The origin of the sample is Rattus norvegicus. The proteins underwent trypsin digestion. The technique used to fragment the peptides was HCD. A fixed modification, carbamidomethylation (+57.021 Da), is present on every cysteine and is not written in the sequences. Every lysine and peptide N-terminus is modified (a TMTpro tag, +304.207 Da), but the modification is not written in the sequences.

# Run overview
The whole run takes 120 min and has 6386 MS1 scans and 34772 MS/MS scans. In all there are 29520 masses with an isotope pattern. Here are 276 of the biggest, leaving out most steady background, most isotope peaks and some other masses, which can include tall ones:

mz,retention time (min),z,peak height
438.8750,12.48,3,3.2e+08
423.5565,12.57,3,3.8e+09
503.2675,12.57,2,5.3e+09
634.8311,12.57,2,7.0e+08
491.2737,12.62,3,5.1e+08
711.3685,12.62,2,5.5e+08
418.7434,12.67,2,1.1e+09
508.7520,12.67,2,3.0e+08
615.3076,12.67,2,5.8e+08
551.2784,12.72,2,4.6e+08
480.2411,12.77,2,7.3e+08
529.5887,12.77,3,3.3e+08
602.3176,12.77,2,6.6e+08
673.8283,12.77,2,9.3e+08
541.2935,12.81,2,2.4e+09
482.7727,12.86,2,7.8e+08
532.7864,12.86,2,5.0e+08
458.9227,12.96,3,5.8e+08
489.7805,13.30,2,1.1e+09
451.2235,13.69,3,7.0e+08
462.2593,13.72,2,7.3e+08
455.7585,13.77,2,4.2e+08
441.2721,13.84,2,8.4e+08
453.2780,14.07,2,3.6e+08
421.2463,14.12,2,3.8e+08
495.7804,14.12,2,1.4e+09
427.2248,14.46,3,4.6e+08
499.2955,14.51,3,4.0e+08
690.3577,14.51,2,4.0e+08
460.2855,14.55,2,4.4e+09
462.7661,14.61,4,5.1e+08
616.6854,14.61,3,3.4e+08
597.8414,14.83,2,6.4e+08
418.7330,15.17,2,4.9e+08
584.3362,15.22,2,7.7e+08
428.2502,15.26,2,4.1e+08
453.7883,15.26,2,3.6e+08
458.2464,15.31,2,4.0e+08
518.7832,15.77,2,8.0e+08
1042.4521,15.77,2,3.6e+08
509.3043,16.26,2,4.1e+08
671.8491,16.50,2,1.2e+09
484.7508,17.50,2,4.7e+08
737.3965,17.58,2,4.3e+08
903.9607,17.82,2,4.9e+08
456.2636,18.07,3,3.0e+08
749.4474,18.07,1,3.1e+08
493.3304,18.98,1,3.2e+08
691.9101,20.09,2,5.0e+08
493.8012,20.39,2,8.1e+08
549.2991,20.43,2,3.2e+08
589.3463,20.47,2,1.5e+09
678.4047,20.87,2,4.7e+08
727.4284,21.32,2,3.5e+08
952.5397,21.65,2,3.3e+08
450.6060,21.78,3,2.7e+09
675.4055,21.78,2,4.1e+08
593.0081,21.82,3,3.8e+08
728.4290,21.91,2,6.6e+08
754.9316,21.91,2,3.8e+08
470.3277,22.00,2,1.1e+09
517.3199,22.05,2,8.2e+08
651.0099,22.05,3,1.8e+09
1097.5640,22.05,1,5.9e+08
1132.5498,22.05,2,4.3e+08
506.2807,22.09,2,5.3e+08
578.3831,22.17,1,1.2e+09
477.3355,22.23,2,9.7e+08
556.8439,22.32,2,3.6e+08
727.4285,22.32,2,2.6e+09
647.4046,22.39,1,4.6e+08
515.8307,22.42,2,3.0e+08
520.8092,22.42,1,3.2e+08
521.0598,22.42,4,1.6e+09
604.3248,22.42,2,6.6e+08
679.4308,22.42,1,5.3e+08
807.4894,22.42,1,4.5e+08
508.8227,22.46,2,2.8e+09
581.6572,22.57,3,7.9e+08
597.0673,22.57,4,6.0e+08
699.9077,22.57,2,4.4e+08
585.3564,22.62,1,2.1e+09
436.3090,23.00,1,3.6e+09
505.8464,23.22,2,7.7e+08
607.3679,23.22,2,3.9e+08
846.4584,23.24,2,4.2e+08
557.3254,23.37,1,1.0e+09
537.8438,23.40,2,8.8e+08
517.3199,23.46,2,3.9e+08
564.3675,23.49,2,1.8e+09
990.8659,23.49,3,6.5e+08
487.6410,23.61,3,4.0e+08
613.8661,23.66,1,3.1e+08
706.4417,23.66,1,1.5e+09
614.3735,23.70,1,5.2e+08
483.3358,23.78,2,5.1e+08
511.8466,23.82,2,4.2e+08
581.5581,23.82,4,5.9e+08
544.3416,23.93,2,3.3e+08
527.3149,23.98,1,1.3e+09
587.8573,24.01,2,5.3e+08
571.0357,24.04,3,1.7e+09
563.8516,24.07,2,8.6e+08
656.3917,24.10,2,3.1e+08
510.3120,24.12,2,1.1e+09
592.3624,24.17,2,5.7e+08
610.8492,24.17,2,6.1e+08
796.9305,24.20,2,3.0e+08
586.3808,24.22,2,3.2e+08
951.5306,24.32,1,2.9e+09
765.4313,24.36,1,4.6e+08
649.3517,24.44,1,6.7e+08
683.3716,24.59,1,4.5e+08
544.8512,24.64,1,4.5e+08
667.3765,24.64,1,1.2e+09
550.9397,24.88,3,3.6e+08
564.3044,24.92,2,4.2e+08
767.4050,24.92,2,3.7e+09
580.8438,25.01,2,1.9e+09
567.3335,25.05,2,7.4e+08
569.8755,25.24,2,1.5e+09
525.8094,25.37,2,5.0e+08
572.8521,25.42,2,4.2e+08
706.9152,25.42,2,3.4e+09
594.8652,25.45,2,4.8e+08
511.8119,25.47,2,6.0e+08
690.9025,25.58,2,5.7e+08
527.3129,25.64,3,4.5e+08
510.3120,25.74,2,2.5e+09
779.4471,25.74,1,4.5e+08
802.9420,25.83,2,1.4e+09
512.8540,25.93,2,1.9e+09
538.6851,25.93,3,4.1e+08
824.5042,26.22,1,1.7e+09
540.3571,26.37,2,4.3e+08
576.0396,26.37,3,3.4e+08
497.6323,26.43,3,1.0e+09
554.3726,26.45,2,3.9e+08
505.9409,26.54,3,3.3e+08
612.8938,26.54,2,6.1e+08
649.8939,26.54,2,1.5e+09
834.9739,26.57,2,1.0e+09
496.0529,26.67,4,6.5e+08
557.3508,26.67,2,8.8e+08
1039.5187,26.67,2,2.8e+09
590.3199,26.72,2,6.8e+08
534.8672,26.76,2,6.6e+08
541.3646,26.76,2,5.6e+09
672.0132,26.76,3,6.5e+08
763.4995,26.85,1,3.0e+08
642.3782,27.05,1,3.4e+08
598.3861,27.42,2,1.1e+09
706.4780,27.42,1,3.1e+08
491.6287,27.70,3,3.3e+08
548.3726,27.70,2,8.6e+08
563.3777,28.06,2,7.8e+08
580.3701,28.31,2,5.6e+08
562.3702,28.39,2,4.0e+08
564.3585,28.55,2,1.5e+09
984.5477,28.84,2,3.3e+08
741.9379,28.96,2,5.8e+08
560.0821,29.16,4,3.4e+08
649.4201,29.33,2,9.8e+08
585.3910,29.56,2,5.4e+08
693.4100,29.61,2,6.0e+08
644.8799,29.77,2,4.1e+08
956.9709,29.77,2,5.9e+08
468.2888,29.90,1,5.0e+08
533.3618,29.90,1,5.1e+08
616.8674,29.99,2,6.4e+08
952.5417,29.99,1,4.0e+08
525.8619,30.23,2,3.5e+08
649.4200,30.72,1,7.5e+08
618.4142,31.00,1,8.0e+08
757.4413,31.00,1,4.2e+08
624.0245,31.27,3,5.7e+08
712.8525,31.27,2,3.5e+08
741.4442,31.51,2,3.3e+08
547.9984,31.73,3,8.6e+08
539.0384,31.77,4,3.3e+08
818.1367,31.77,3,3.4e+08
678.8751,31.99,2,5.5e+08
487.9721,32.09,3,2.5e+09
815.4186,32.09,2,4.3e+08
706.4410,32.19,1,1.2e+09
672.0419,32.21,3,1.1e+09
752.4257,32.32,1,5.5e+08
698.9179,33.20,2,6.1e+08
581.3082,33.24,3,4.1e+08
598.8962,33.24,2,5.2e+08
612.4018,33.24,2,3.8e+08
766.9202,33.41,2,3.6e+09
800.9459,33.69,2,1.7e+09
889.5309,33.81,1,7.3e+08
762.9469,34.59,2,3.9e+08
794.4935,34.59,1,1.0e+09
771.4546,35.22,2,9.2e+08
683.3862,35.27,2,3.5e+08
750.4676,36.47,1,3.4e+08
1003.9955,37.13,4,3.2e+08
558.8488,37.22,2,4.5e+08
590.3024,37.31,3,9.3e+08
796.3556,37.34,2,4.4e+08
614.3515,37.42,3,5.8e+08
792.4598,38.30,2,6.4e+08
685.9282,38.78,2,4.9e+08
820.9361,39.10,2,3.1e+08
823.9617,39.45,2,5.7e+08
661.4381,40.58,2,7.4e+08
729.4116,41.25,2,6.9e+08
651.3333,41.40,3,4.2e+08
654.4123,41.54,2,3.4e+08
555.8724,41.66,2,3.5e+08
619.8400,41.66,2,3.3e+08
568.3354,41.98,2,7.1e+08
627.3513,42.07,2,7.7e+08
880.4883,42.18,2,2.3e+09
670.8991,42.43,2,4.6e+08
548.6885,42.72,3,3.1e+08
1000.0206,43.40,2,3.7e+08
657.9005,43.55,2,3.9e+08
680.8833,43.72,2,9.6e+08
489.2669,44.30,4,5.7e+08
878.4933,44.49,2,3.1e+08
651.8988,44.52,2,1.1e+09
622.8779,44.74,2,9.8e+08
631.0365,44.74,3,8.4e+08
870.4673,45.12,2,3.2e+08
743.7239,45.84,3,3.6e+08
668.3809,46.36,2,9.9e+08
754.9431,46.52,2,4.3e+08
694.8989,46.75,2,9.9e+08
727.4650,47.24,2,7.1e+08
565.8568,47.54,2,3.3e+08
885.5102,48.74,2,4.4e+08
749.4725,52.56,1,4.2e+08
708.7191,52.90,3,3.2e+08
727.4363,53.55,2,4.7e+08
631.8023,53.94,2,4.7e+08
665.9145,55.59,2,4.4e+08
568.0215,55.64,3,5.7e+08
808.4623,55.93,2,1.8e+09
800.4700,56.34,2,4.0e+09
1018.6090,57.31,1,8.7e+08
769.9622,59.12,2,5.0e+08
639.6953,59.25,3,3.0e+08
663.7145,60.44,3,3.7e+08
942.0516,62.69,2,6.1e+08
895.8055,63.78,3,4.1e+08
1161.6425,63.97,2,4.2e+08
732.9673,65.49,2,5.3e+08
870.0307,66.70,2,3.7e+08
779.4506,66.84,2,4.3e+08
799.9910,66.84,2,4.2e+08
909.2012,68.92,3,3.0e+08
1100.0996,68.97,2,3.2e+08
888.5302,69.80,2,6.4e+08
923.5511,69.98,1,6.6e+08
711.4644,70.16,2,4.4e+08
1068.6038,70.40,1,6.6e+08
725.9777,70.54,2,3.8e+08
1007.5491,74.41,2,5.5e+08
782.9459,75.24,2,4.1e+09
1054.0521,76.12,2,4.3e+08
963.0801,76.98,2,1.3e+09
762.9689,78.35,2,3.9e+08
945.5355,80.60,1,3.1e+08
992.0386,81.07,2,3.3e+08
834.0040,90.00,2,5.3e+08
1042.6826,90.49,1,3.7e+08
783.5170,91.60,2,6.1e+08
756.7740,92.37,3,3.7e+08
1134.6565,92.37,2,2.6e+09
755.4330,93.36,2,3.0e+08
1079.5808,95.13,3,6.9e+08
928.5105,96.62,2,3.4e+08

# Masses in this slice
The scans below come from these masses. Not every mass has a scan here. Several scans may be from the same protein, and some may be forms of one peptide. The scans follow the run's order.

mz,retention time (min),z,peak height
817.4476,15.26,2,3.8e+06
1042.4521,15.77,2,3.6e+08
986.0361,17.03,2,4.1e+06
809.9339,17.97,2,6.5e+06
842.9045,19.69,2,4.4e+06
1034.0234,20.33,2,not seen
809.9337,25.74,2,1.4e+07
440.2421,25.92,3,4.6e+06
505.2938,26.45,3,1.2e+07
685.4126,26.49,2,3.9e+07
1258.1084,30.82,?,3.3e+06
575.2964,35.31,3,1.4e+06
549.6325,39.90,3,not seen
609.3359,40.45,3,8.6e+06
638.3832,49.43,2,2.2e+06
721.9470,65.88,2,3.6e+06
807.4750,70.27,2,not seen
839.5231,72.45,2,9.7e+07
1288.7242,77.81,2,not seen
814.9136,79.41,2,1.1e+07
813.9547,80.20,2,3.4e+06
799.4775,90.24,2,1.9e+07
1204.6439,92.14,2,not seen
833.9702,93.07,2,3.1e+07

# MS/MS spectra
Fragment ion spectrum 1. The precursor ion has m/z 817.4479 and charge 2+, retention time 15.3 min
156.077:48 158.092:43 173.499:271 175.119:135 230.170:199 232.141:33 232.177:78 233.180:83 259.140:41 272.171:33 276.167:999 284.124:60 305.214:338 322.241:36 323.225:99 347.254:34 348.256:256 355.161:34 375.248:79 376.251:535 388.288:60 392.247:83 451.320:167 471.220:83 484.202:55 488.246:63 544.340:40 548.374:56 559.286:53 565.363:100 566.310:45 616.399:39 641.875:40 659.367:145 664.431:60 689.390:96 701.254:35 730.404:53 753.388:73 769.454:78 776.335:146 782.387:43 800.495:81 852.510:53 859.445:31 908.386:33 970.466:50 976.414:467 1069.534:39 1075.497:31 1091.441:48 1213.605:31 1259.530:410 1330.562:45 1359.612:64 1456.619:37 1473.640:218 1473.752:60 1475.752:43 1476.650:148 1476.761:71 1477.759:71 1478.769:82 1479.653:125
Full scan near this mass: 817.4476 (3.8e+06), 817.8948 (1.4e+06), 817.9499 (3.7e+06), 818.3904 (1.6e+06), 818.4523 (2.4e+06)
Explained peaks: 451.320 -> y1 +K, 565.363 -> y2 +N, 664.431 -> y3 +V, 852.510 -> y5 +ST, 392.247 -> b1 +S, 566.310 -> b3 +SS, 782.387 -> b5 +SE, 970.466 -> b7 +ST, 1069.534 -> b8 +V, 305.214 -> tag ion
Top hit: SSSSESTVNK, very likely, 90%

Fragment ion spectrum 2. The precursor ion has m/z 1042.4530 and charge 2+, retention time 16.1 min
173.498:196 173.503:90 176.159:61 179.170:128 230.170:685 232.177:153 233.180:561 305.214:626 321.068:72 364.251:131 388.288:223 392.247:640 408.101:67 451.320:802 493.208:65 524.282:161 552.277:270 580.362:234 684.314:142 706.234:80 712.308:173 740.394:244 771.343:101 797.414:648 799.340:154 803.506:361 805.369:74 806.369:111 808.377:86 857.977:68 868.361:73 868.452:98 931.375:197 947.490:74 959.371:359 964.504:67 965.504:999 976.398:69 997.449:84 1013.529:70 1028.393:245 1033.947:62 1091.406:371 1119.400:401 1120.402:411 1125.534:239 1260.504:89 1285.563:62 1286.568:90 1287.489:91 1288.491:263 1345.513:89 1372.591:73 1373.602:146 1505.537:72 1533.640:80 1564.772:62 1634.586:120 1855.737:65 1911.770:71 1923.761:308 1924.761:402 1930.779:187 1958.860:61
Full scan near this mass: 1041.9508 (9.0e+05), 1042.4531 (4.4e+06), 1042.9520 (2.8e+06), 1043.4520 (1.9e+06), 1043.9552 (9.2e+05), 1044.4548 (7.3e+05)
Explained peaks: 451.320 -> y1 +K, 580.362 -> y2 +E, 740.394 -> y3 +C, 797.414 -> y4 +G, 868.452 -> y5 +A, 965.504 -> y6 +P, 1125.534 -> y7 +C, 1285.563 -> y8 +C, 1372.591 -> y9 +S, 392.247 -> b1 +S, 552.277 -> b2 +C, 712.308 -> b3 +C, 799.340 -> b4 +S, 959.371 -> b5 +C, 1119.400 -> b6 +C, 1287.489 -> b8 +PA, 947.490 -> y6-H2O, 364.251 -> a1, 524.282 -> a2, 684.314 -> a3, 771.343 -> a4, 931.375 -> a5, 1091.406 -> a6, 1033.947 -> precursor-NH3^2, 321.068 -> CC internal, 408.101 -> CCS internal, 305.214 -> tag ion, 1120.402 -> b6+i, 1286.568 -> y8+i
Top hit: SCCSCCPAGCEK, near certain, 99%

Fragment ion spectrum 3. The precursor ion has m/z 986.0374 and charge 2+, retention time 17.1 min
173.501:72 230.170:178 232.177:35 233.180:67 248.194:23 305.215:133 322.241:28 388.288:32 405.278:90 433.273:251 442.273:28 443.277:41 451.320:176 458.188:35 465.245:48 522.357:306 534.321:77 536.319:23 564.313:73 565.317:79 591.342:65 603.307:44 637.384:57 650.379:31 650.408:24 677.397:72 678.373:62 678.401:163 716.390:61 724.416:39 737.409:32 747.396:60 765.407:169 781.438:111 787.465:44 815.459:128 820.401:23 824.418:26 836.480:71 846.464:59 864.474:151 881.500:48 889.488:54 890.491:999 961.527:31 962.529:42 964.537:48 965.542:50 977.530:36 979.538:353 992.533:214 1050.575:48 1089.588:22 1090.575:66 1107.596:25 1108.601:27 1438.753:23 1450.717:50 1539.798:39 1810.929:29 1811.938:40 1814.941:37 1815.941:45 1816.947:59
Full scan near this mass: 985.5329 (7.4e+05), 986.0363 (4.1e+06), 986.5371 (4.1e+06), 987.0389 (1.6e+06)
Explained peaks: 451.320 -> y1 +K, 522.357 -> y2 +A, 637.384 -> y3 +D, 724.416 -> y4 +S, 781.438 -> y5 +G, 979.538 -> y7 +PT, 1107.596 -> y8 +Q, 433.273 -> b1 +Q, 534.321 -> b2 +T, 591.342 -> b3 +G, 678.373 -> b4 +S, 765.407 -> b5 +S, 864.474 -> b6 +V, 992.533 -> b7 +Q, 1089.588 -> b8 +P, 961.527 -> y7-H2O, 1090.575 -> y8-NH3, 747.396 -> b5-H2O, 846.464 -> b6-H2O, 405.278 -> a1, 650.379 -> a4, 737.409 -> a5, 836.480 -> a6, 964.537 -> a7, 977.530 -> precursor-NH3^2, 458.188 -> PTGSD internal, 305.215 -> tag ion, 965.542 -> a7+i, 1108.601 -> y8+i
Top hit: QTGSSVQPTGSDAK, near certain, 99%

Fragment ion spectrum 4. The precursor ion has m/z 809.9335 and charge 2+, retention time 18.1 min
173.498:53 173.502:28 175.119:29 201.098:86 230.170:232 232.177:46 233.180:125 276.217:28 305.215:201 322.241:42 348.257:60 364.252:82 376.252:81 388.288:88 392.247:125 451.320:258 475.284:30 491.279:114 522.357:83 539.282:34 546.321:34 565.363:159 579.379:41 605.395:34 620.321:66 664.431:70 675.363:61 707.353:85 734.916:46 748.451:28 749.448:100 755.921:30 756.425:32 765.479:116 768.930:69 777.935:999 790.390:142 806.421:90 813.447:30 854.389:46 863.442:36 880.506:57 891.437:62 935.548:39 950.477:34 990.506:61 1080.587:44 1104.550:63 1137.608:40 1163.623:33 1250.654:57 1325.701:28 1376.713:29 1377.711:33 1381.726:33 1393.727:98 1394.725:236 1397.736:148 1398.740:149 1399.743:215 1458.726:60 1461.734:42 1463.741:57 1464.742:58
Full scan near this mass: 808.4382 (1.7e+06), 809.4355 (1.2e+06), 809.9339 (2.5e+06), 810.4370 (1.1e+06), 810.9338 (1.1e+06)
Explained peaks: 451.320 -> y1 +K, 565.363 -> y2 +N, 664.431 -> y3 +V, 765.479 -> y4 +T, 880.506 -> y5 +D, 1080.587 -> y7 +AE, 392.247 -> b1 +S, 539.282 -> b2 +M(ox), 854.389 -> b5 +AED, 748.451 -> y4-NH3, 1163.623 -> y8-CH4SO, 475.284 -> b2-CH4SO, 546.321 -> b3-CH4SO, 675.363 -> b4-CH4SO, 790.390 -> b5-CH4SO, 891.437 -> b6-CH4SO, 990.506 -> b7-CH4SO, 1104.550 -> b8-CH4SO, 364.252 -> a1, 777.935 -> precursor-CH4SO^2, 305.215 -> tag ion
Top hit: SM(ox)AEDTVNK, near certain, 99%

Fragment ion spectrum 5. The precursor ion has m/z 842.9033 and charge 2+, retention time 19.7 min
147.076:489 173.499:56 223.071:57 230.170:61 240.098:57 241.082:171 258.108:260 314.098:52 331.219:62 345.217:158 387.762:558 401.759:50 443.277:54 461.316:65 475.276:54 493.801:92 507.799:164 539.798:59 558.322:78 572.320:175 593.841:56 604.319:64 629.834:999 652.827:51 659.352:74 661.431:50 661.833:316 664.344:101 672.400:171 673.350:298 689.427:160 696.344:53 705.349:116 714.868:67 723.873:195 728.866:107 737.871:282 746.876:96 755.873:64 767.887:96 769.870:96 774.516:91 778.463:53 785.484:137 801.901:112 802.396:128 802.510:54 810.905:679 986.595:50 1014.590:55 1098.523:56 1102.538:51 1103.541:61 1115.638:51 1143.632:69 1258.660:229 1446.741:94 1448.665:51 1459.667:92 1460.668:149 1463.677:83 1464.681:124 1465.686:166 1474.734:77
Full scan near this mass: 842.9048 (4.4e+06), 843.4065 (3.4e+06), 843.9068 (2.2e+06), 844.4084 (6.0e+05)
Explained peaks: 147.076 -> y1 +Q, 461.316 -> b1 +R, 689.427 -> b3 +VE, 802.510 -> b4 +I, 475.276 -> b5^2 +M(ox), 539.798 -> b6^2 +E, 604.319 -> b7^2 +E, 661.833 -> b8^2 +D, 705.349 -> b9^2 +S, 769.870 -> b10^2 +E, 258.108 -> y2-H2O, 672.400 -> b3-NH3, 785.484 -> b4-NH3, 1014.590 -> b6-CH4SO, 1143.632 -> b7-CH4SO, 1258.660 -> b8-CH4SO, 652.827 -> b8-H2O^2, 696.344 -> b9-H2O^2, 1474.734 -> b10-CH4SO, 661.431 -> a3, 774.516 -> a4, 810.905 -> precursor-CH4SO^2
Top hit: RVEIM(ox)EEDSEQ, near certain, 99%

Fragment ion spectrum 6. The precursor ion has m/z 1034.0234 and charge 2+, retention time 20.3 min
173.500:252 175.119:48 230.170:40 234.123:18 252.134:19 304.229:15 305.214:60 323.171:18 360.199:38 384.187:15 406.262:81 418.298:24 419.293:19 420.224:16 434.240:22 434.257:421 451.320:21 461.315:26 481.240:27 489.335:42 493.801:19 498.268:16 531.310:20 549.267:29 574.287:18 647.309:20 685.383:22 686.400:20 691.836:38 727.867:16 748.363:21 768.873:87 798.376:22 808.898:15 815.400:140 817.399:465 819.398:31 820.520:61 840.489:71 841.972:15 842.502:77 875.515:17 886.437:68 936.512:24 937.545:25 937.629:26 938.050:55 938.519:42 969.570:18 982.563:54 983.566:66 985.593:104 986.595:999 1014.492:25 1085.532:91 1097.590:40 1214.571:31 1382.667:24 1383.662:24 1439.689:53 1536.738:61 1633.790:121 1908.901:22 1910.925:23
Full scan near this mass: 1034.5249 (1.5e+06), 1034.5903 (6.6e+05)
Explained peaks: 175.119 -> y1 +R, 360.199 -> y4 +AGG, 647.309 -> y7 +GTE, 815.400 -> y9 +PA, 886.437 -> y10 +A, 1014.492 -> y11 +Q, 1085.532 -> y12 +A, 1214.571 -> y13 +E, 1382.667 -> y15 +PA, 691.836 -> y15^2, 1439.689 -> y16 +G, 1536.738 -> y17 +P, 768.873 -> y17^2, 1633.790 -> y18 +P, 817.399 -> y18^2, 434.257 -> b1 +E, 531.310 -> b2 +P, 685.383 -> b4 +PG, 798.376 -> y9-NH3, 406.262 -> a1, 252.134 -> PPG internal, 323.171 -> PGPA internal, 420.224 -> PPGPA internal, 549.267 -> PPGPAE internal, 305.214 -> tag ion, 1383.662 -> y15+i
Top hit: EPPGPAEAQAPAGTEAGGR, near certain, 99%

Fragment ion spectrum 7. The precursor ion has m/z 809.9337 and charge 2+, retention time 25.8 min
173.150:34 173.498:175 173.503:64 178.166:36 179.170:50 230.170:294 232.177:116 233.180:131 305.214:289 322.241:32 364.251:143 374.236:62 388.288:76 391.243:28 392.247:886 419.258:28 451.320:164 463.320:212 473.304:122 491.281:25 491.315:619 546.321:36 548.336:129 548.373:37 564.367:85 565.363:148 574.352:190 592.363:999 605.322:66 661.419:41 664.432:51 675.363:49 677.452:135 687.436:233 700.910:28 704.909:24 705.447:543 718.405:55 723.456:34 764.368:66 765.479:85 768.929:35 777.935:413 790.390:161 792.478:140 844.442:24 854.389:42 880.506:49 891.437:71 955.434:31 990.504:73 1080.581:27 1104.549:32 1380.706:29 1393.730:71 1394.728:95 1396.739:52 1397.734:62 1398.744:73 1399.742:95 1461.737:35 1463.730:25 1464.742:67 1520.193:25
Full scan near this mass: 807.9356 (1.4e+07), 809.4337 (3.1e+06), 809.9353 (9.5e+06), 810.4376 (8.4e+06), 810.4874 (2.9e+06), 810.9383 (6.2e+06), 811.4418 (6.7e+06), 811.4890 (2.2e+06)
The same precursor as scan 4, but 8 min later. Shared peaks include that scan's b1, b5, y1, y2, y3, y4, y5 and y7.
Explained peaks: 451.320 -> y1 +K, 565.363 -> y2 +N, 664.432 -> y3 +V, 765.479 -> y4 +T, 880.506 -> y5 +D, 1080.581 -> y7 +AE, 392.247 -> b1 +S, 854.389 -> b5, 955.434 -> b6 +T, 548.336 -> y2-NH3, 374.236 -> y4-H2O^2, 546.321 -> b3-CH4SO, 675.363 -> b4-CH4SO, 790.390 -> b5-CH4SO, 891.437 -> b6-CH4SO, 990.504 -> b7-CH4SO, 1104.549 -> b8-CH4SO, 364.251 -> a1, 777.935 -> precursor-CH4SO^2, 305.214 -> tag ion
Top hit: SM(ox)AEDTVNK, near certain, 99%

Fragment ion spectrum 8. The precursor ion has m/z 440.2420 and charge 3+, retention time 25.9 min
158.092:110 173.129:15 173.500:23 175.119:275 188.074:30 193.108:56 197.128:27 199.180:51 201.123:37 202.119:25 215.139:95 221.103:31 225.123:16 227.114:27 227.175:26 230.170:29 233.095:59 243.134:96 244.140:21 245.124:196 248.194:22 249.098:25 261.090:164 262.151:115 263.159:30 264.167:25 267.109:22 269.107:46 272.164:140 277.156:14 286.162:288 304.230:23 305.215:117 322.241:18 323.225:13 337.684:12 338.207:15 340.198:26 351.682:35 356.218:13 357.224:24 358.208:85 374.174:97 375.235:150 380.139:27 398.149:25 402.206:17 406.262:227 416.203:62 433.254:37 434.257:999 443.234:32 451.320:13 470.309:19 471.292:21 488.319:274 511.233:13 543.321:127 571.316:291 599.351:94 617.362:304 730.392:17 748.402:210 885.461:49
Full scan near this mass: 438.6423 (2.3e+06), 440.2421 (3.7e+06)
Explained peaks: 175.119 -> y1 +R, 262.151 -> y2 +S, 375.235 -> y3 +L, 488.319 -> y4 +L, 617.362 -> y5 +E, 748.402 -> y6 +M, 885.461 -> y7 +H, 443.234 -> y7^2, 434.257 -> b1 +E, 571.316 -> b2 +H, 286.162 -> b2^2, 351.682 -> b3^2 +M, 416.203 -> b4^2 +E, 158.092 -> y1-NH3, 244.140 -> y2-H2O, 245.124 -> y2-NH3, 357.224 -> y3-H2O, 358.208 -> y3-NH3, 470.309 -> y4-H2O, 471.292 -> y4-NH3, 599.351 -> y5-H2O, 730.392 -> y6-H2O, 277.156 -> b2-H2O^2, 406.262 -> a1, 543.321 -> a2, 173.129 -> LS-CO internal, 199.180 -> LL-CO internal, 201.123 -> LS internal, 215.139 -> EL-CO internal, 225.123 -> EL-H2O internal, 227.175 -> LL internal, 233.095 -> ME-CO internal, 243.134 -> EL internal, 261.090 -> ME internal, 269.107 -> HM internal, 338.207 -> ELL-H2O internal, 356.218 -> ELL internal, 374.174 -> MEL internal, 380.139 -> HME-H2O internal, 398.149 -> HME internal, 511.233 -> HMEL internal, 305.215 -> tag ion
Top hit: EHMELLSR, near certain, 99%

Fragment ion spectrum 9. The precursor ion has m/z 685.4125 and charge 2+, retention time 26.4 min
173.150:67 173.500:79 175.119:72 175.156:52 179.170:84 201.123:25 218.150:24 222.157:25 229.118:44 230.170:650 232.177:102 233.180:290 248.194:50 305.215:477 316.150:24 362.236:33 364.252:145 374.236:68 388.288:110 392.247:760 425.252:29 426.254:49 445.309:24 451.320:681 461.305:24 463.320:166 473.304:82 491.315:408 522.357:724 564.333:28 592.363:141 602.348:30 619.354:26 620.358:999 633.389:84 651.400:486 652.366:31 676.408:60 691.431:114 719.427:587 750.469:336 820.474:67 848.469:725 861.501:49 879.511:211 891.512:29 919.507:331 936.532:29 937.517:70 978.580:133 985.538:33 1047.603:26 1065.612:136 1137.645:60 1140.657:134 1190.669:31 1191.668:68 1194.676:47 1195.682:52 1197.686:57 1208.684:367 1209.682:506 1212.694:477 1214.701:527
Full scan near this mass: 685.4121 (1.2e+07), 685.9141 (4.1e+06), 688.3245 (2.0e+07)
Explained peaks: 451.320 -> y1 +K, 522.357 -> y2 +A, 651.400 -> y3 +E, 750.469 -> y4 +V, 879.511 -> y5 +E, 978.580 -> y6 +V, 392.247 -> b1 +S, 491.315 -> b2 +V, 620.358 -> b3 +E, 719.427 -> b4 +V, 848.469 -> b5 +E, 919.507 -> b6 +A, 633.389 -> y3-H2O, 861.501 -> y5-H2O, 473.304 -> b2-H2O, 602.348 -> b3-H2O, 364.252 -> a1, 463.320 -> a2, 592.363 -> a3, 691.431 -> a4, 820.474 -> a5, 891.512 -> a6, 676.408 -> precursor-H2O^2, 201.123 -> VE-CO internal, 229.118 -> VE internal, 305.215 -> tag ion
Top hit: SVEVEAK, near certain, 99%

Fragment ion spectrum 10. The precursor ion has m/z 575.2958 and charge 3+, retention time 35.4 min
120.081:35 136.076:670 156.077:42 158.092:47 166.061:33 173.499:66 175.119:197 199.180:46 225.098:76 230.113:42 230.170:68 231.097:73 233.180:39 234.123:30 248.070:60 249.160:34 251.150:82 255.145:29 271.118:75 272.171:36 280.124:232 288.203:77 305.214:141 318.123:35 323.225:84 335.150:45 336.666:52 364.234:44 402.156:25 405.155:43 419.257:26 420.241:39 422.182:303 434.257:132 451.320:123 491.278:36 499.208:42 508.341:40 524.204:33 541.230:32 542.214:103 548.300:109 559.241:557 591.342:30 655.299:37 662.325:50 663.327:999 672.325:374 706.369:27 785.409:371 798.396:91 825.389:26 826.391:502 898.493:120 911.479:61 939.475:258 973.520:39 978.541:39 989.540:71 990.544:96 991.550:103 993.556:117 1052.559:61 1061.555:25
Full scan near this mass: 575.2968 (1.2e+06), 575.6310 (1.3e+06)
Explained peaks: 175.119 -> y1 +R, 335.150 -> y2 +C, 422.182 -> y3 +S, 559.241 -> y4 +H, 280.124 -> y4^2, 672.325 -> y5 +I, 336.666 -> y5^2, 785.409 -> y6 +L, 898.493 -> y7 +L, 1061.555 -> y8 +Y, 434.257 -> b1 +E, 548.300 -> b2 +N, 663.327 -> b3 +D, 826.391 -> b4 +Y, 939.475 -> b5 +L, 1052.559 -> b6 +L, 158.092 -> y1-NH3, 318.123 -> y2-NH3, 405.155 -> y3-NH3, 541.230 -> y4-H2O, 542.214 -> y4-NH3, 271.118 -> y4-H2O^2, 655.299 -> y5-NH3, 798.396 -> a4, 911.479 -> a5, 225.098 -> HS internal, 248.070 -> SC internal, 251.150 -> IH internal, 364.234 -> LIH internal, 136.076 -> immonium Y, 305.214 -> tag ion
Top hit: ENDYLLIHSCR, near certain, 99%

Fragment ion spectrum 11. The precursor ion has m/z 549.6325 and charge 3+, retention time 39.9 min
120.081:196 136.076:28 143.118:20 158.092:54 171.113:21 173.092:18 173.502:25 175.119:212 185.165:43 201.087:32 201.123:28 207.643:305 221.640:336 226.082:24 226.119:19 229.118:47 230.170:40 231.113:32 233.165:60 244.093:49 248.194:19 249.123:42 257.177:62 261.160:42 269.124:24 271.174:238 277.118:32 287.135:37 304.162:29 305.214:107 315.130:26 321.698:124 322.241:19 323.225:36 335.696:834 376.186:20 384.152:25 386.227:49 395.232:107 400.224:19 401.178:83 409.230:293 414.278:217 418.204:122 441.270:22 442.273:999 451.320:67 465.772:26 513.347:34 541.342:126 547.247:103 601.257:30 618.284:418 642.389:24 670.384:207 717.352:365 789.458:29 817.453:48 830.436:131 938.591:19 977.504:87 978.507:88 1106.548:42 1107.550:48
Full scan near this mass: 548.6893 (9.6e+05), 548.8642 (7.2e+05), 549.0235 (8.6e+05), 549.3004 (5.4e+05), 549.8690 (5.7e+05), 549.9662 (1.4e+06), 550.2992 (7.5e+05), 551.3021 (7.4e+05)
Explained peaks: 175.119 -> y1 +R, 304.162 -> y2 +E, 418.204 -> y3 +N, 547.247 -> y4 +E, 618.284 -> y5 +A, 717.352 -> y6 +V, 830.436 -> y7 +L, 977.504 -> y8 +F, 1106.548 -> y9 +E, 442.273 -> b1 +H, 221.640 -> b1^2, 541.342 -> b2 +V, 271.174 -> b2^2, 670.384 -> b3 +E, 335.696 -> b3^2, 817.453 -> b4 +F, 409.230 -> b4^2, 465.772 -> b5^2 +L, 158.092 -> y1-NH3, 287.135 -> y2-NH3, 401.178 -> y3-NH3, 601.257 -> y5-NH3, 400.224 -> b4-H2O^2, 414.278 -> a1, 513.347 -> a2, 642.389 -> a3, 789.458 -> a4, 143.118 -> VA-CO internal, 171.113 -> VA internal, 173.092 -> AE-CO internal, 201.087 -> AE internal, 201.123 -> VE-CO internal, 226.082 -> EN-H2O internal, 229.118 -> VE internal, 233.165 -> FL-CO internal, 244.093 -> EN internal, 249.123 -> EF-CO internal, 261.160 -> FL internal, 277.118 -> EF internal, 315.130 -> AEN internal, 376.186 -> VEF internal, 120.081 -> immonium F, 305.214 -> tag ion, 978.507 -> y8+i, 1107.550 -> y9+i
Top hit: HVEFLVAENER, near certain, 99%

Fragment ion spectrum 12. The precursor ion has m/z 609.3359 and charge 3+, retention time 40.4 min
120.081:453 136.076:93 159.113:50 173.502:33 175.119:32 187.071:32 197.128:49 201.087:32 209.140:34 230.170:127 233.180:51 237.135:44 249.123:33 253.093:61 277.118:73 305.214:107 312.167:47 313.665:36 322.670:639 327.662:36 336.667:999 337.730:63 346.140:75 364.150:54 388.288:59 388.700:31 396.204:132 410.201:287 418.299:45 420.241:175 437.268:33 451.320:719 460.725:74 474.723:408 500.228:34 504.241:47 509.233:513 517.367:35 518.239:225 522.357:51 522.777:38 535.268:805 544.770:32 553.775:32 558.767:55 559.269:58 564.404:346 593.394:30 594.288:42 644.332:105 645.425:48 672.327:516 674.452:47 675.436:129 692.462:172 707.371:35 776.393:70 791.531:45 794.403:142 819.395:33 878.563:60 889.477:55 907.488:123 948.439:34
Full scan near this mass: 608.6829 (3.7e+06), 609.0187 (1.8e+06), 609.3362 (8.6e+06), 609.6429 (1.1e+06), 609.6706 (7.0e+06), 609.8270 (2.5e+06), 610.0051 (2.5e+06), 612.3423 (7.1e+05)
Explained peaks: 451.320 -> y1 +K, 564.404 -> y2 +L, 692.462 -> y3 +Q, 791.531 -> y4 +V, 878.563 -> y5 +S, 420.241 -> b1 +D, 535.268 -> b2 +D, 672.327 -> b3 +H, 336.667 -> b3^2, 819.395 -> b4 +F, 410.201 -> b4^2, 948.439 -> b5 +E, 474.723 -> b5^2, 518.239 -> b6^2 +S, 674.452 -> y3-H2O, 675.436 -> y3-NH3, 327.662 -> b3-H2O^2, 509.233 -> b6-H2O^2, 558.767 -> b7-H2O^2, 644.332 -> a3, 249.123 -> FE-CO internal, 253.093 -> DH internal, 277.118 -> FE internal, 346.140 -> FES-H2O internal, 364.150 -> FES internal, 120.081 -> immonium F, 305.214 -> tag ion, 559.269 -> b7-H2O^2+i
Top hit: DDHFESVQLK, near certain, 99%

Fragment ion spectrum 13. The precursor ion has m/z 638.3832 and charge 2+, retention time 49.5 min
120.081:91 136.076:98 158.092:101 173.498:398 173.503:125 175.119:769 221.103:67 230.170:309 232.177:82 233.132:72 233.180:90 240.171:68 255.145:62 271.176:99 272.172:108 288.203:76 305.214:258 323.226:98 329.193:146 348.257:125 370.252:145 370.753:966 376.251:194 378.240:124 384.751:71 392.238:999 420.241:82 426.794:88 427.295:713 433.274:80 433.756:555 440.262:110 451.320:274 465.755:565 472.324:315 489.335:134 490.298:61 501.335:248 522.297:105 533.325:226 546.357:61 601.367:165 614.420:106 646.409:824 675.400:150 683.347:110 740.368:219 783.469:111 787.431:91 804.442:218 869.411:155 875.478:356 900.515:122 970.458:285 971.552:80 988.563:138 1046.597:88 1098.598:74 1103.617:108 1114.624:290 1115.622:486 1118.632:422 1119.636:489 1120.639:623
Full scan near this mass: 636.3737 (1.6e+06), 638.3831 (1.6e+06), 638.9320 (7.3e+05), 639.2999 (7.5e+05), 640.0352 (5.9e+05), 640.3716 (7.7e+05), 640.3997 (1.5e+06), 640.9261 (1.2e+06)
Explained peaks: 175.119 -> y1 +R, 288.203 -> y2 +L, 472.324 -> y4 +AL, 601.367 -> y5 +E, 787.431 -> y7 +GE, 900.515 -> y8 +L, 376.251 -> b1 +A, 489.335 -> b2 +L, 546.357 -> b3 +G, 675.400 -> b4 +E, 804.442 -> b5 +E, 875.478 -> b6 +A, 988.563 -> b7 +L, 158.092 -> y1-NH3, 271.176 -> y2-NH3, 348.257 -> a1, 305.214 -> tag ion
Top hit: ALGEEALLR, near certain, 99%

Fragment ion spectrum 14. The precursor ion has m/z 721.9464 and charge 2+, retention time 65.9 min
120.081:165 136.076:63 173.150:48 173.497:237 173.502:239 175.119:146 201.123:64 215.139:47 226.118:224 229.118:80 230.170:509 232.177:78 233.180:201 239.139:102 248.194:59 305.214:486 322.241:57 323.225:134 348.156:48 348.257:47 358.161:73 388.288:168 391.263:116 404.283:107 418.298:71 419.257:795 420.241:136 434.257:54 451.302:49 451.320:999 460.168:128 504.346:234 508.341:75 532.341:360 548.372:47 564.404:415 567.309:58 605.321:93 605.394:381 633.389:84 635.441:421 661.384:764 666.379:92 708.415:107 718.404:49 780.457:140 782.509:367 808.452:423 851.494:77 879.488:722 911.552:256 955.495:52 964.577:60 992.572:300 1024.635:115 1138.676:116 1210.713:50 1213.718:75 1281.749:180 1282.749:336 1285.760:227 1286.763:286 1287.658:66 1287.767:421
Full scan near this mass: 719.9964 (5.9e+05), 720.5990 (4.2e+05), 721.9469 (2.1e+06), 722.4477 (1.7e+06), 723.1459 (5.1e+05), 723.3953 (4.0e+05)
Explained peaks: 451.320 -> y1 +K, 564.404 -> y2 +L, 635.441 -> y3 +A, 782.509 -> y4 +F, 911.552 -> y5 +E, 1024.635 -> y6 +I, 419.257 -> b1 +N, 532.341 -> b2 +I, 661.384 -> b3 +E, 808.452 -> b4 +F, 879.488 -> b5 +A, 992.572 -> b6 +L, 391.263 -> a1, 504.346 -> a2, 633.389 -> a3, 780.457 -> a4, 851.494 -> a5, 964.577 -> a6, 348.156 -> EFA internal, 120.081 -> immonium F, 305.214 -> tag ion
Top hit: NIEFALK, near certain, 98%

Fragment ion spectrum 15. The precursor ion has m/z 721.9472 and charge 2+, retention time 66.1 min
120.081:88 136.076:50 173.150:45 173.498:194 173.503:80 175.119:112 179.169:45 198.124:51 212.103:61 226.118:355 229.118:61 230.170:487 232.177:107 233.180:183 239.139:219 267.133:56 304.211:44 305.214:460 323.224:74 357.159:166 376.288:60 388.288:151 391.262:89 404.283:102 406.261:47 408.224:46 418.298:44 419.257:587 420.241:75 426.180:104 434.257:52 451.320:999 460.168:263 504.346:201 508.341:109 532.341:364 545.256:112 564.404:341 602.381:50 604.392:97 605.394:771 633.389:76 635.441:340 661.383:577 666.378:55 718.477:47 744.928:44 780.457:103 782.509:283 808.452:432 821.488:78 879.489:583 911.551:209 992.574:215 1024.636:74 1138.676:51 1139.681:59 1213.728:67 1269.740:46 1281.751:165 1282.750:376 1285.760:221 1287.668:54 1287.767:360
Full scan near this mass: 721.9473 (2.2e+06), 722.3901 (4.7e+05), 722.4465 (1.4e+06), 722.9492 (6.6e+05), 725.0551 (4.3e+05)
Same precursor as scan 14 and at about the same time. Shared peaks include that scan's b5, b6, y1, y2, y3, y4, y5 and y6.
Explained peaks: 451.320 -> y1 +K, 564.404 -> y2 +L, 635.441 -> y3 +A, 782.509 -> y4 +F, 911.551 -> y5 +E, 1024.636 -> y6 +I, 419.257 -> b1 +N, 532.341 -> b2 +I, 661.383 -> b3 +E, 808.452 -> b4 +F, 879.489 -> b5 +A, 992.574 -> b6 +L, 391.262 -> a1, 504.346 -> a2, 633.389 -> a3, 780.457 -> a4, 120.081 -> immonium F, 305.214 -> tag ion
Top hit: NIEFALK, near certain, 99%

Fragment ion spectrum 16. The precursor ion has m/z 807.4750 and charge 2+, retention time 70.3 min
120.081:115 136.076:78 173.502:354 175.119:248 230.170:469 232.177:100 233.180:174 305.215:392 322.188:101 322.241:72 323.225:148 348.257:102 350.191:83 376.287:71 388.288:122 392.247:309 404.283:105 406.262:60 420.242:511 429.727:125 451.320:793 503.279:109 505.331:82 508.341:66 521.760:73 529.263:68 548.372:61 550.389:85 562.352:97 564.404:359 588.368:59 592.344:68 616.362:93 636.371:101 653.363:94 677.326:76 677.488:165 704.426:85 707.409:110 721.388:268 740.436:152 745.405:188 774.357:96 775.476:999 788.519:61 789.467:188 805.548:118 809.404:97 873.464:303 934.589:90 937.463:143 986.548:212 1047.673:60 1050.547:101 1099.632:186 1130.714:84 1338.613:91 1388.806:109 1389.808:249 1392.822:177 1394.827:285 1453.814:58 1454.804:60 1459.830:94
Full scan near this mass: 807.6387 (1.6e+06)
Explained peaks: 451.320 -> y1 +K, 564.404 -> y2 +L, 677.488 -> y3 +L, 805.548 -> y4 +Q, 934.589 -> y5 +E, 1047.673 -> y6 +L, 420.242 -> b1 +D, 809.404 -> b4 +M(ox)LE, 937.463 -> b5 +Q, 1050.547 -> b6 +L, 788.519 -> y4-NH3, 1130.714 -> y7-CH4SO, 503.279 -> b2-CH4SO, 616.362 -> b3-CH4SO, 745.405 -> b4-CH4SO, 873.464 -> b5-CH4SO, 986.548 -> b6-CH4SO, 1099.632 -> b7-CH4SO, 392.247 -> a1, 775.476 -> precursor-CH4SO^2, 305.215 -> tag ion
Top hit: DM(ox)LEQLLK, near certain, 99%

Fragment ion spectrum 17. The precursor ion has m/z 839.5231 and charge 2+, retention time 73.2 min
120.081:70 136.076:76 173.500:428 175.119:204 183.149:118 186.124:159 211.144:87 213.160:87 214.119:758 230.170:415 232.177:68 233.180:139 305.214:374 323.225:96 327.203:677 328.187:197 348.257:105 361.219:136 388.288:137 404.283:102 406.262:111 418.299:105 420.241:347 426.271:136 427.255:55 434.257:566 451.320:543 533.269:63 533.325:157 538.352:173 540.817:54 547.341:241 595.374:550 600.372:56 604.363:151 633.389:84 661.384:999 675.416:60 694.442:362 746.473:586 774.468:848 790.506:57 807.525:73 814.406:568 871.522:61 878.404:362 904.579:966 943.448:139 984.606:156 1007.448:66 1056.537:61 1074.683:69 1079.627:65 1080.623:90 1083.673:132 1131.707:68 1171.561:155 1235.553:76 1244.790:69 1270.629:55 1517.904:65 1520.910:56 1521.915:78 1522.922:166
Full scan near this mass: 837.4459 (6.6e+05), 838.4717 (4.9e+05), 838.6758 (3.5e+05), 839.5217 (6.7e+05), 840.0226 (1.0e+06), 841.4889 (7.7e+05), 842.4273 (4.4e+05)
Explained peaks: 451.320 -> y1 +K, 538.352 -> y2 +S, 595.374 -> y3 +G, 694.442 -> y4 +V, 807.525 -> y5 +I, 904.579 -> y6 +P, 1074.683 -> y8 +GI, 1131.707 -> y9 +G, 1244.790 -> y10 +L, 434.257 -> b1 +E, 547.341 -> b2 +L, 604.363 -> b3 +G, 661.384 -> b4 +G, 774.468 -> b5 +I, 871.522 -> b6 +P, 984.606 -> b7 +I, 1083.673 -> b8 +V, 790.506 -> y5-NH3, 406.262 -> a1, 633.389 -> a4, 746.473 -> a5, 183.149 -> IP-CO internal, 211.144 -> IP internal, 213.160 -> IV internal, 305.214 -> tag ion
Top hit: ELGGIPIVGSK, near certain, 99%

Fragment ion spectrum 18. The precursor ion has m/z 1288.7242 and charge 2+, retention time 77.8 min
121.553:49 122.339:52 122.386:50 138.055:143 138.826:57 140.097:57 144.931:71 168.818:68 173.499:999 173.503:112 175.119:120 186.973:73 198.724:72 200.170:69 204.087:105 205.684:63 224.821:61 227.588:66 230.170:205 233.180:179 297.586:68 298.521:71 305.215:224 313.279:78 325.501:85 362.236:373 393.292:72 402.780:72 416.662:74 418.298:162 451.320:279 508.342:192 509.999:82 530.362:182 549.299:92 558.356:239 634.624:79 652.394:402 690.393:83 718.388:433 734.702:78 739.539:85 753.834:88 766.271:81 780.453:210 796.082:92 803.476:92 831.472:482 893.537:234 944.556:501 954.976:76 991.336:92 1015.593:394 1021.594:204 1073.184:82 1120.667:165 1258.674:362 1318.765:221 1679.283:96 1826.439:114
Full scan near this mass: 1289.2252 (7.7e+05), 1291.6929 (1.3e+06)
Explained peaks: 451.320 -> y1 +K, 508.342 -> y2 +G, 652.394 -> y4 +GS, 780.453 -> y5 +Q, 893.537 -> y6 +L, 1021.594 -> y7 +Q, 1120.667 -> y8 +V, 1318.765 -> y10 +PT, 362.236 -> b1 +G, 558.356 -> b3 +PV, 718.388 -> b4 +C, 831.472 -> b5 +L, 944.556 -> b6 +L, 1015.593 -> b7 +A, 1258.674 -> b10 +GGE, 530.362 -> a3, 690.393 -> a4, 803.476 -> a5, 305.215 -> tag ion
Top hit: GPVCLLAGGEPTVQLQGSGK, near certain, 99%

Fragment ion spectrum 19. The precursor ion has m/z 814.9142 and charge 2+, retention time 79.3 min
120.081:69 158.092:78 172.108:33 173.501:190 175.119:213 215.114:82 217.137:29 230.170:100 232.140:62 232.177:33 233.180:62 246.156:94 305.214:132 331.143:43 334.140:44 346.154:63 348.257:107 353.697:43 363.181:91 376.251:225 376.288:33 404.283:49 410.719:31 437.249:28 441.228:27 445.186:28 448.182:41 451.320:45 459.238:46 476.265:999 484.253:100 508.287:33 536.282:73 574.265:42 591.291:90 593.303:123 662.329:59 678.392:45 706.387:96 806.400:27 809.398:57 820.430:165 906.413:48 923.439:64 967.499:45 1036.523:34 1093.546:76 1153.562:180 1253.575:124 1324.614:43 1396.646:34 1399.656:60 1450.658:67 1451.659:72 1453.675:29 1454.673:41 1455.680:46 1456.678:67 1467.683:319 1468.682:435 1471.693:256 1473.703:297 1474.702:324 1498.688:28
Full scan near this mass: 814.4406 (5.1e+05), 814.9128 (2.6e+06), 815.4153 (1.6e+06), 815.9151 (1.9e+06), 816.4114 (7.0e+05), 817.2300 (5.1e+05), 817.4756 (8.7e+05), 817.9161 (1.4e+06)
Explained peaks: 175.119 -> y1 +R, 232.140 -> y2 +G, 363.181 -> y3 +M, 476.265 -> y4 +L, 591.291 -> y5 +D, 662.329 -> y6 +A, 809.398 -> y7 +F, 923.439 -> y8 +N, 1036.523 -> y9 +L, 1093.546 -> y10 +G, 1253.575 -> y11 +C, 376.251 -> b1 +A, 536.282 -> b2 +C, 593.303 -> b3 +G, 706.387 -> b4 +L, 820.430 -> b5 +N, 967.499 -> b6 +F, 1153.562 -> b8 +AD, 158.092 -> y1-NH3, 215.114 -> y2-NH3, 346.154 -> y3-NH3, 459.238 -> y4-NH3, 574.265 -> y5-NH3, 906.413 -> y8-NH3, 348.257 -> a1, 508.287 -> a2, 678.392 -> a4, 806.400 -> precursor-NH3^2, 331.143 -> CGL internal, 334.140 -> FAD internal, 445.186 -> CGLN internal, 448.182 -> NFAD internal, 120.081 -> immonium F, 305.214 -> tag ion
Top hit: ACGLNFADLMGR, near certain, 99%

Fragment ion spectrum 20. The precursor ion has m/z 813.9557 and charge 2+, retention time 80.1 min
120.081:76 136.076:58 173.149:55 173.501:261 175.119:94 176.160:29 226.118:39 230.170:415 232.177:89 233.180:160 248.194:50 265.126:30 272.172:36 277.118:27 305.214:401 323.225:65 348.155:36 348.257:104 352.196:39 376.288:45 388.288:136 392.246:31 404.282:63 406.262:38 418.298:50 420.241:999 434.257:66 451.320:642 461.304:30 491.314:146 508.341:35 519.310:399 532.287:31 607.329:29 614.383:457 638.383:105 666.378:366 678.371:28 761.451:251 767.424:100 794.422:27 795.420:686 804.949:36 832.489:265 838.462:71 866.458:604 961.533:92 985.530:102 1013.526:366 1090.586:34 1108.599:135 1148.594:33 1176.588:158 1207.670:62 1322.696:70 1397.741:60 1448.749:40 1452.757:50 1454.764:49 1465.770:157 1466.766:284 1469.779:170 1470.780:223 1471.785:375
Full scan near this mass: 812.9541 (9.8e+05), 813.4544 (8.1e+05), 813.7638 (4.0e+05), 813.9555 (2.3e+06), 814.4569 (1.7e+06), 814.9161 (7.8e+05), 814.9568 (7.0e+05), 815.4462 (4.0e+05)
Explained peaks: 451.320 -> y1 +K, 614.383 -> y2 +Y, 761.451 -> y3 +F, 832.489 -> y4 +A, 961.533 -> y5 +E, 1108.599 -> y6 +F, 1207.670 -> y7 +V, 420.241 -> b1 +D, 519.310 -> b2 +V, 666.378 -> b3 +F, 795.420 -> b4 +E, 866.458 -> b5 +A, 1013.526 -> b6 +F, 1176.588 -> b7 +Y, 1090.586 -> y6-H2O, 392.246 -> a1, 491.314 -> a2, 638.383 -> a3, 767.424 -> a4, 838.462 -> a5, 985.530 -> a6, 1148.594 -> a7, 804.949 -> precursor-H2O^2, 277.118 -> FE internal, 348.155 -> FEA internal, 120.081 -> immonium F, 136.076 -> immonium Y, 305.214 -> tag ion
Top hit: DVFEAFYK, near certain, 99%

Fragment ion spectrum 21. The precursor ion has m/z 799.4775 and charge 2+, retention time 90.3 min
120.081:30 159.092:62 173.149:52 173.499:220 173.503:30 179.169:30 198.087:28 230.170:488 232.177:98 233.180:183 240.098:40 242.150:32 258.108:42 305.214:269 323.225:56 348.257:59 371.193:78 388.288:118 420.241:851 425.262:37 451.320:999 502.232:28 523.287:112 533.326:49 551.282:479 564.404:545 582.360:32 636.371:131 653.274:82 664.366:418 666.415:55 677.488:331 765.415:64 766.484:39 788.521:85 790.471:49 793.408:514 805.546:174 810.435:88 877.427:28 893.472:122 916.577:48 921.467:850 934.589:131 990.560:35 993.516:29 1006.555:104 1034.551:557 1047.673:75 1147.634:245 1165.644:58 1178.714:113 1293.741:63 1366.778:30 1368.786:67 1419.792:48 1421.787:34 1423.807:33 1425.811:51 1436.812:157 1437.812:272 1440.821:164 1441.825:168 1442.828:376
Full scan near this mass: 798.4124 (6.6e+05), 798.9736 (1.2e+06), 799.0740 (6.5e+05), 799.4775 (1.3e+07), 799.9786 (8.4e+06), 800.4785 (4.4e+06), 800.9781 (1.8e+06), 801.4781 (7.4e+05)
Compared with scan 16, the neutral mass is about 16.00 Da lighter. The peaks in common include that scan's b1, y1, y2, y3, y4, y5 and y6. Shifted by that mass: that scan's b4 to 793.408, b5 to 921.467, b6 to 1034.551.
Explained peaks: 451.320 -> y1 +K, 564.404 -> y2 +L, 677.488 -> y3 +L, 805.546 -> y4 +Q, 934.589 -> y5 +E, 1047.673 -> y6 +L, 1178.714 -> y7 +M, 420.241 -> b1 +D, 551.282 -> b2 +M, 664.366 -> b3 +L, 793.408 -> b4 +E, 921.467 -> b5 +Q, 1034.551 -> b6 +L, 1147.634 -> b7 +L, 788.521 -> y4-NH3, 916.577 -> y5-H2O, 523.287 -> a2, 636.371 -> a3, 765.415 -> a4, 893.472 -> a5, 1006.555 -> a6, 790.471 -> precursor-H2O^2, 240.098 -> EQ-H2O internal, 242.150 -> QL internal, 258.108 -> EQ internal, 371.193 -> LEQ internal, 502.232 -> MLEQ internal, 305.214 -> tag ion
Top hit: DMLEQLLK, near certain, 99%

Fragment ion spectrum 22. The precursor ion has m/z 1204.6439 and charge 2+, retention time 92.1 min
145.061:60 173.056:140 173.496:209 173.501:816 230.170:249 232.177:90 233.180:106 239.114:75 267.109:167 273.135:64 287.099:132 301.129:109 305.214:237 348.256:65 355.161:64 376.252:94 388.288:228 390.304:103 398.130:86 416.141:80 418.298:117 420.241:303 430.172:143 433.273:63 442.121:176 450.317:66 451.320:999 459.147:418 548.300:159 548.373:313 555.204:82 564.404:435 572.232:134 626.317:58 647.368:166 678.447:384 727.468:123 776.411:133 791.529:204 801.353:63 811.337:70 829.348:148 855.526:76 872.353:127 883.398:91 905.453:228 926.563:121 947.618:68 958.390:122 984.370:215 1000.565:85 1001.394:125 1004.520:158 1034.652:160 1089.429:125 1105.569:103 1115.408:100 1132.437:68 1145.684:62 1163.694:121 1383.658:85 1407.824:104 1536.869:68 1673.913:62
Explained peaks: 451.320 -> y1 +K, 564.404 -> y2 +I, 727.468 -> y3 +Y, 855.526 -> y4 +Q, 926.563 -> y5 +A, 420.241 -> b1 +D, 548.300 -> b2 +Q, 647.368 -> b3 +V, 776.411 -> b4 +E, 905.453 -> b5 +E, 1004.520 -> b6 +V, 1105.569 -> b7 +T, 1383.658 -> b9 +YD, 305.214 -> tag ion
Top hit: DQVEEVTYDVAQYIK, near certain, 99%

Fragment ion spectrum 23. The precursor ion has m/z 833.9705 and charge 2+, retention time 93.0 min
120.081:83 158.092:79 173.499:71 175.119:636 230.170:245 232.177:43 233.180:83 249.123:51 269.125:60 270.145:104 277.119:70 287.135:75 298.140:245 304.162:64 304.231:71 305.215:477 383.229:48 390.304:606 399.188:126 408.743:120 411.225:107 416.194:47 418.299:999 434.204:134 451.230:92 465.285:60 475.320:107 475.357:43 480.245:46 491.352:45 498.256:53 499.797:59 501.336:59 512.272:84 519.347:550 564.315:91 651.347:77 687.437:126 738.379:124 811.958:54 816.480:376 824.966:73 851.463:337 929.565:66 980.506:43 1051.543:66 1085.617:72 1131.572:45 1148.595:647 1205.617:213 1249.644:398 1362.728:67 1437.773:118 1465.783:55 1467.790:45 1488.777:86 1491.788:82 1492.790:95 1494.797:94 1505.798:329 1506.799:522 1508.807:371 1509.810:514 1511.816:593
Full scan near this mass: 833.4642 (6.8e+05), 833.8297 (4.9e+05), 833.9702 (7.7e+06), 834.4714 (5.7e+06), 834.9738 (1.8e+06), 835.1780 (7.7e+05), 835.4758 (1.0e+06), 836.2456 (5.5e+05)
Explained peaks: 175.119 -> y1 +R, 304.162 -> y2 +E, 451.230 -> y3 +F, 564.315 -> y4 +L, 651.347 -> y5 +S, 738.379 -> y6 +S, 851.463 -> y7 +I, 980.506 -> y8 +E, 1051.543 -> y9 +A, 1148.595 -> y10 +P, 1249.644 -> y11 +T, 418.299 -> b1 +I, 519.347 -> b2 +T, 687.437 -> b4 +PA, 816.480 -> b5 +E, 929.565 -> b6 +I, 158.092 -> y1-NH3, 287.135 -> y2-NH3, 434.204 -> y3-NH3, 1131.572 -> y10-NH3, 501.336 -> b2-H2O, 1085.617 -> b8-H2O, 390.304 -> a1, 491.352 -> a2, 824.966 -> precursor-H2O^2, 249.123 -> FE-CO internal, 270.145 -> TPA internal, 277.119 -> FE internal, 298.140 -> PAE internal, 399.188 -> TPAE internal, 411.225 -> PAEI internal, 498.256 -> PAEIS internal, 120.081 -> immonium F, 305.215 -> tag ion
Top hit: ITPAEISSLFER, near certain, 99%

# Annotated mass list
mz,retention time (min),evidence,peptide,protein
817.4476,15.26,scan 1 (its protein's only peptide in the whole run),SSSSESTVNK,Sorcs2 (rests on one peptide)
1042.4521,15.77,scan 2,SCCSCCPAGCEK,Mt3
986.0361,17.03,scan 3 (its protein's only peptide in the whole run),QTGSSVQPTGSDAK,Akap17a (rests on one peptide)
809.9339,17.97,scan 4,SM(ox)AEDTVNK,Gpd2
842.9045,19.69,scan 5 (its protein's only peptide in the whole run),RVEIM(ox)EEDSEQ,Usp14 (rests on one peptide)
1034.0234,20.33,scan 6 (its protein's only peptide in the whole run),EPPGPAEAQAPAGTEAGGR,Slc35f3 (rests on one peptide)
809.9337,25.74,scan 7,SM(ox)AEDTVNK,Gpd2
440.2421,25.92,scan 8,EHMELLSR,Daam2
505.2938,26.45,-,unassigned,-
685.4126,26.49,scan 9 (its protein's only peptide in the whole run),SVEVEAK,Gabrd (rests on one peptide)
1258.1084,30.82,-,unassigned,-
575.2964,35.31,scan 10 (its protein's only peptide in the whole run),ENDYLLIHSCR,Garem1 (rests on one peptide)
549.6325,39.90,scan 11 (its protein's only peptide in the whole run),HVEFLVAENER,Nrbf2 (rests on one peptide)
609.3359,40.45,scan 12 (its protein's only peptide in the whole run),DDHFESVQLK,Elapor2 (rests on one peptide)
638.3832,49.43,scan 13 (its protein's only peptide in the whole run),ALGEEALLR,Sec14l1 (rests on one peptide)
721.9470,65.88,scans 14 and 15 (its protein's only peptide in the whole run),NIEFALK,Herc2 (rests on one peptide)
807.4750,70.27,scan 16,DM(ox)LEQLLK,Daam2
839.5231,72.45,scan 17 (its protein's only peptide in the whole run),ELGGIPIVGSK,Armc10 (rests on one peptide)
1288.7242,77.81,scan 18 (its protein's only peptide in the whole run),GPVCLLAGGEPTVQLQGSGK,Glyctk (rests on one peptide)
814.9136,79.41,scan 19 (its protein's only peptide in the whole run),ACGLNFADLMGR,Vat1 (rests on one peptide)
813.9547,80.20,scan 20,DVFEAFYK,Cul4b
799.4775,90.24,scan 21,DMLEQLLK,Daam2
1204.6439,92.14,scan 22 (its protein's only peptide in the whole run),DQVEEVTYDVAQYIK,Rassf2 (rests on one peptide)
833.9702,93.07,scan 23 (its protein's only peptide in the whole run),ITPAEISSLFER,Shank3 (rests on one peptide)

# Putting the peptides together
- Scans 8, 16 and 21: 2 peptides of Dishevelled associated activator of morphogenesis 2 (Daam2, A0A0G2K988). These scans cover residues 454-461 and 759-766 of its 1115 residues.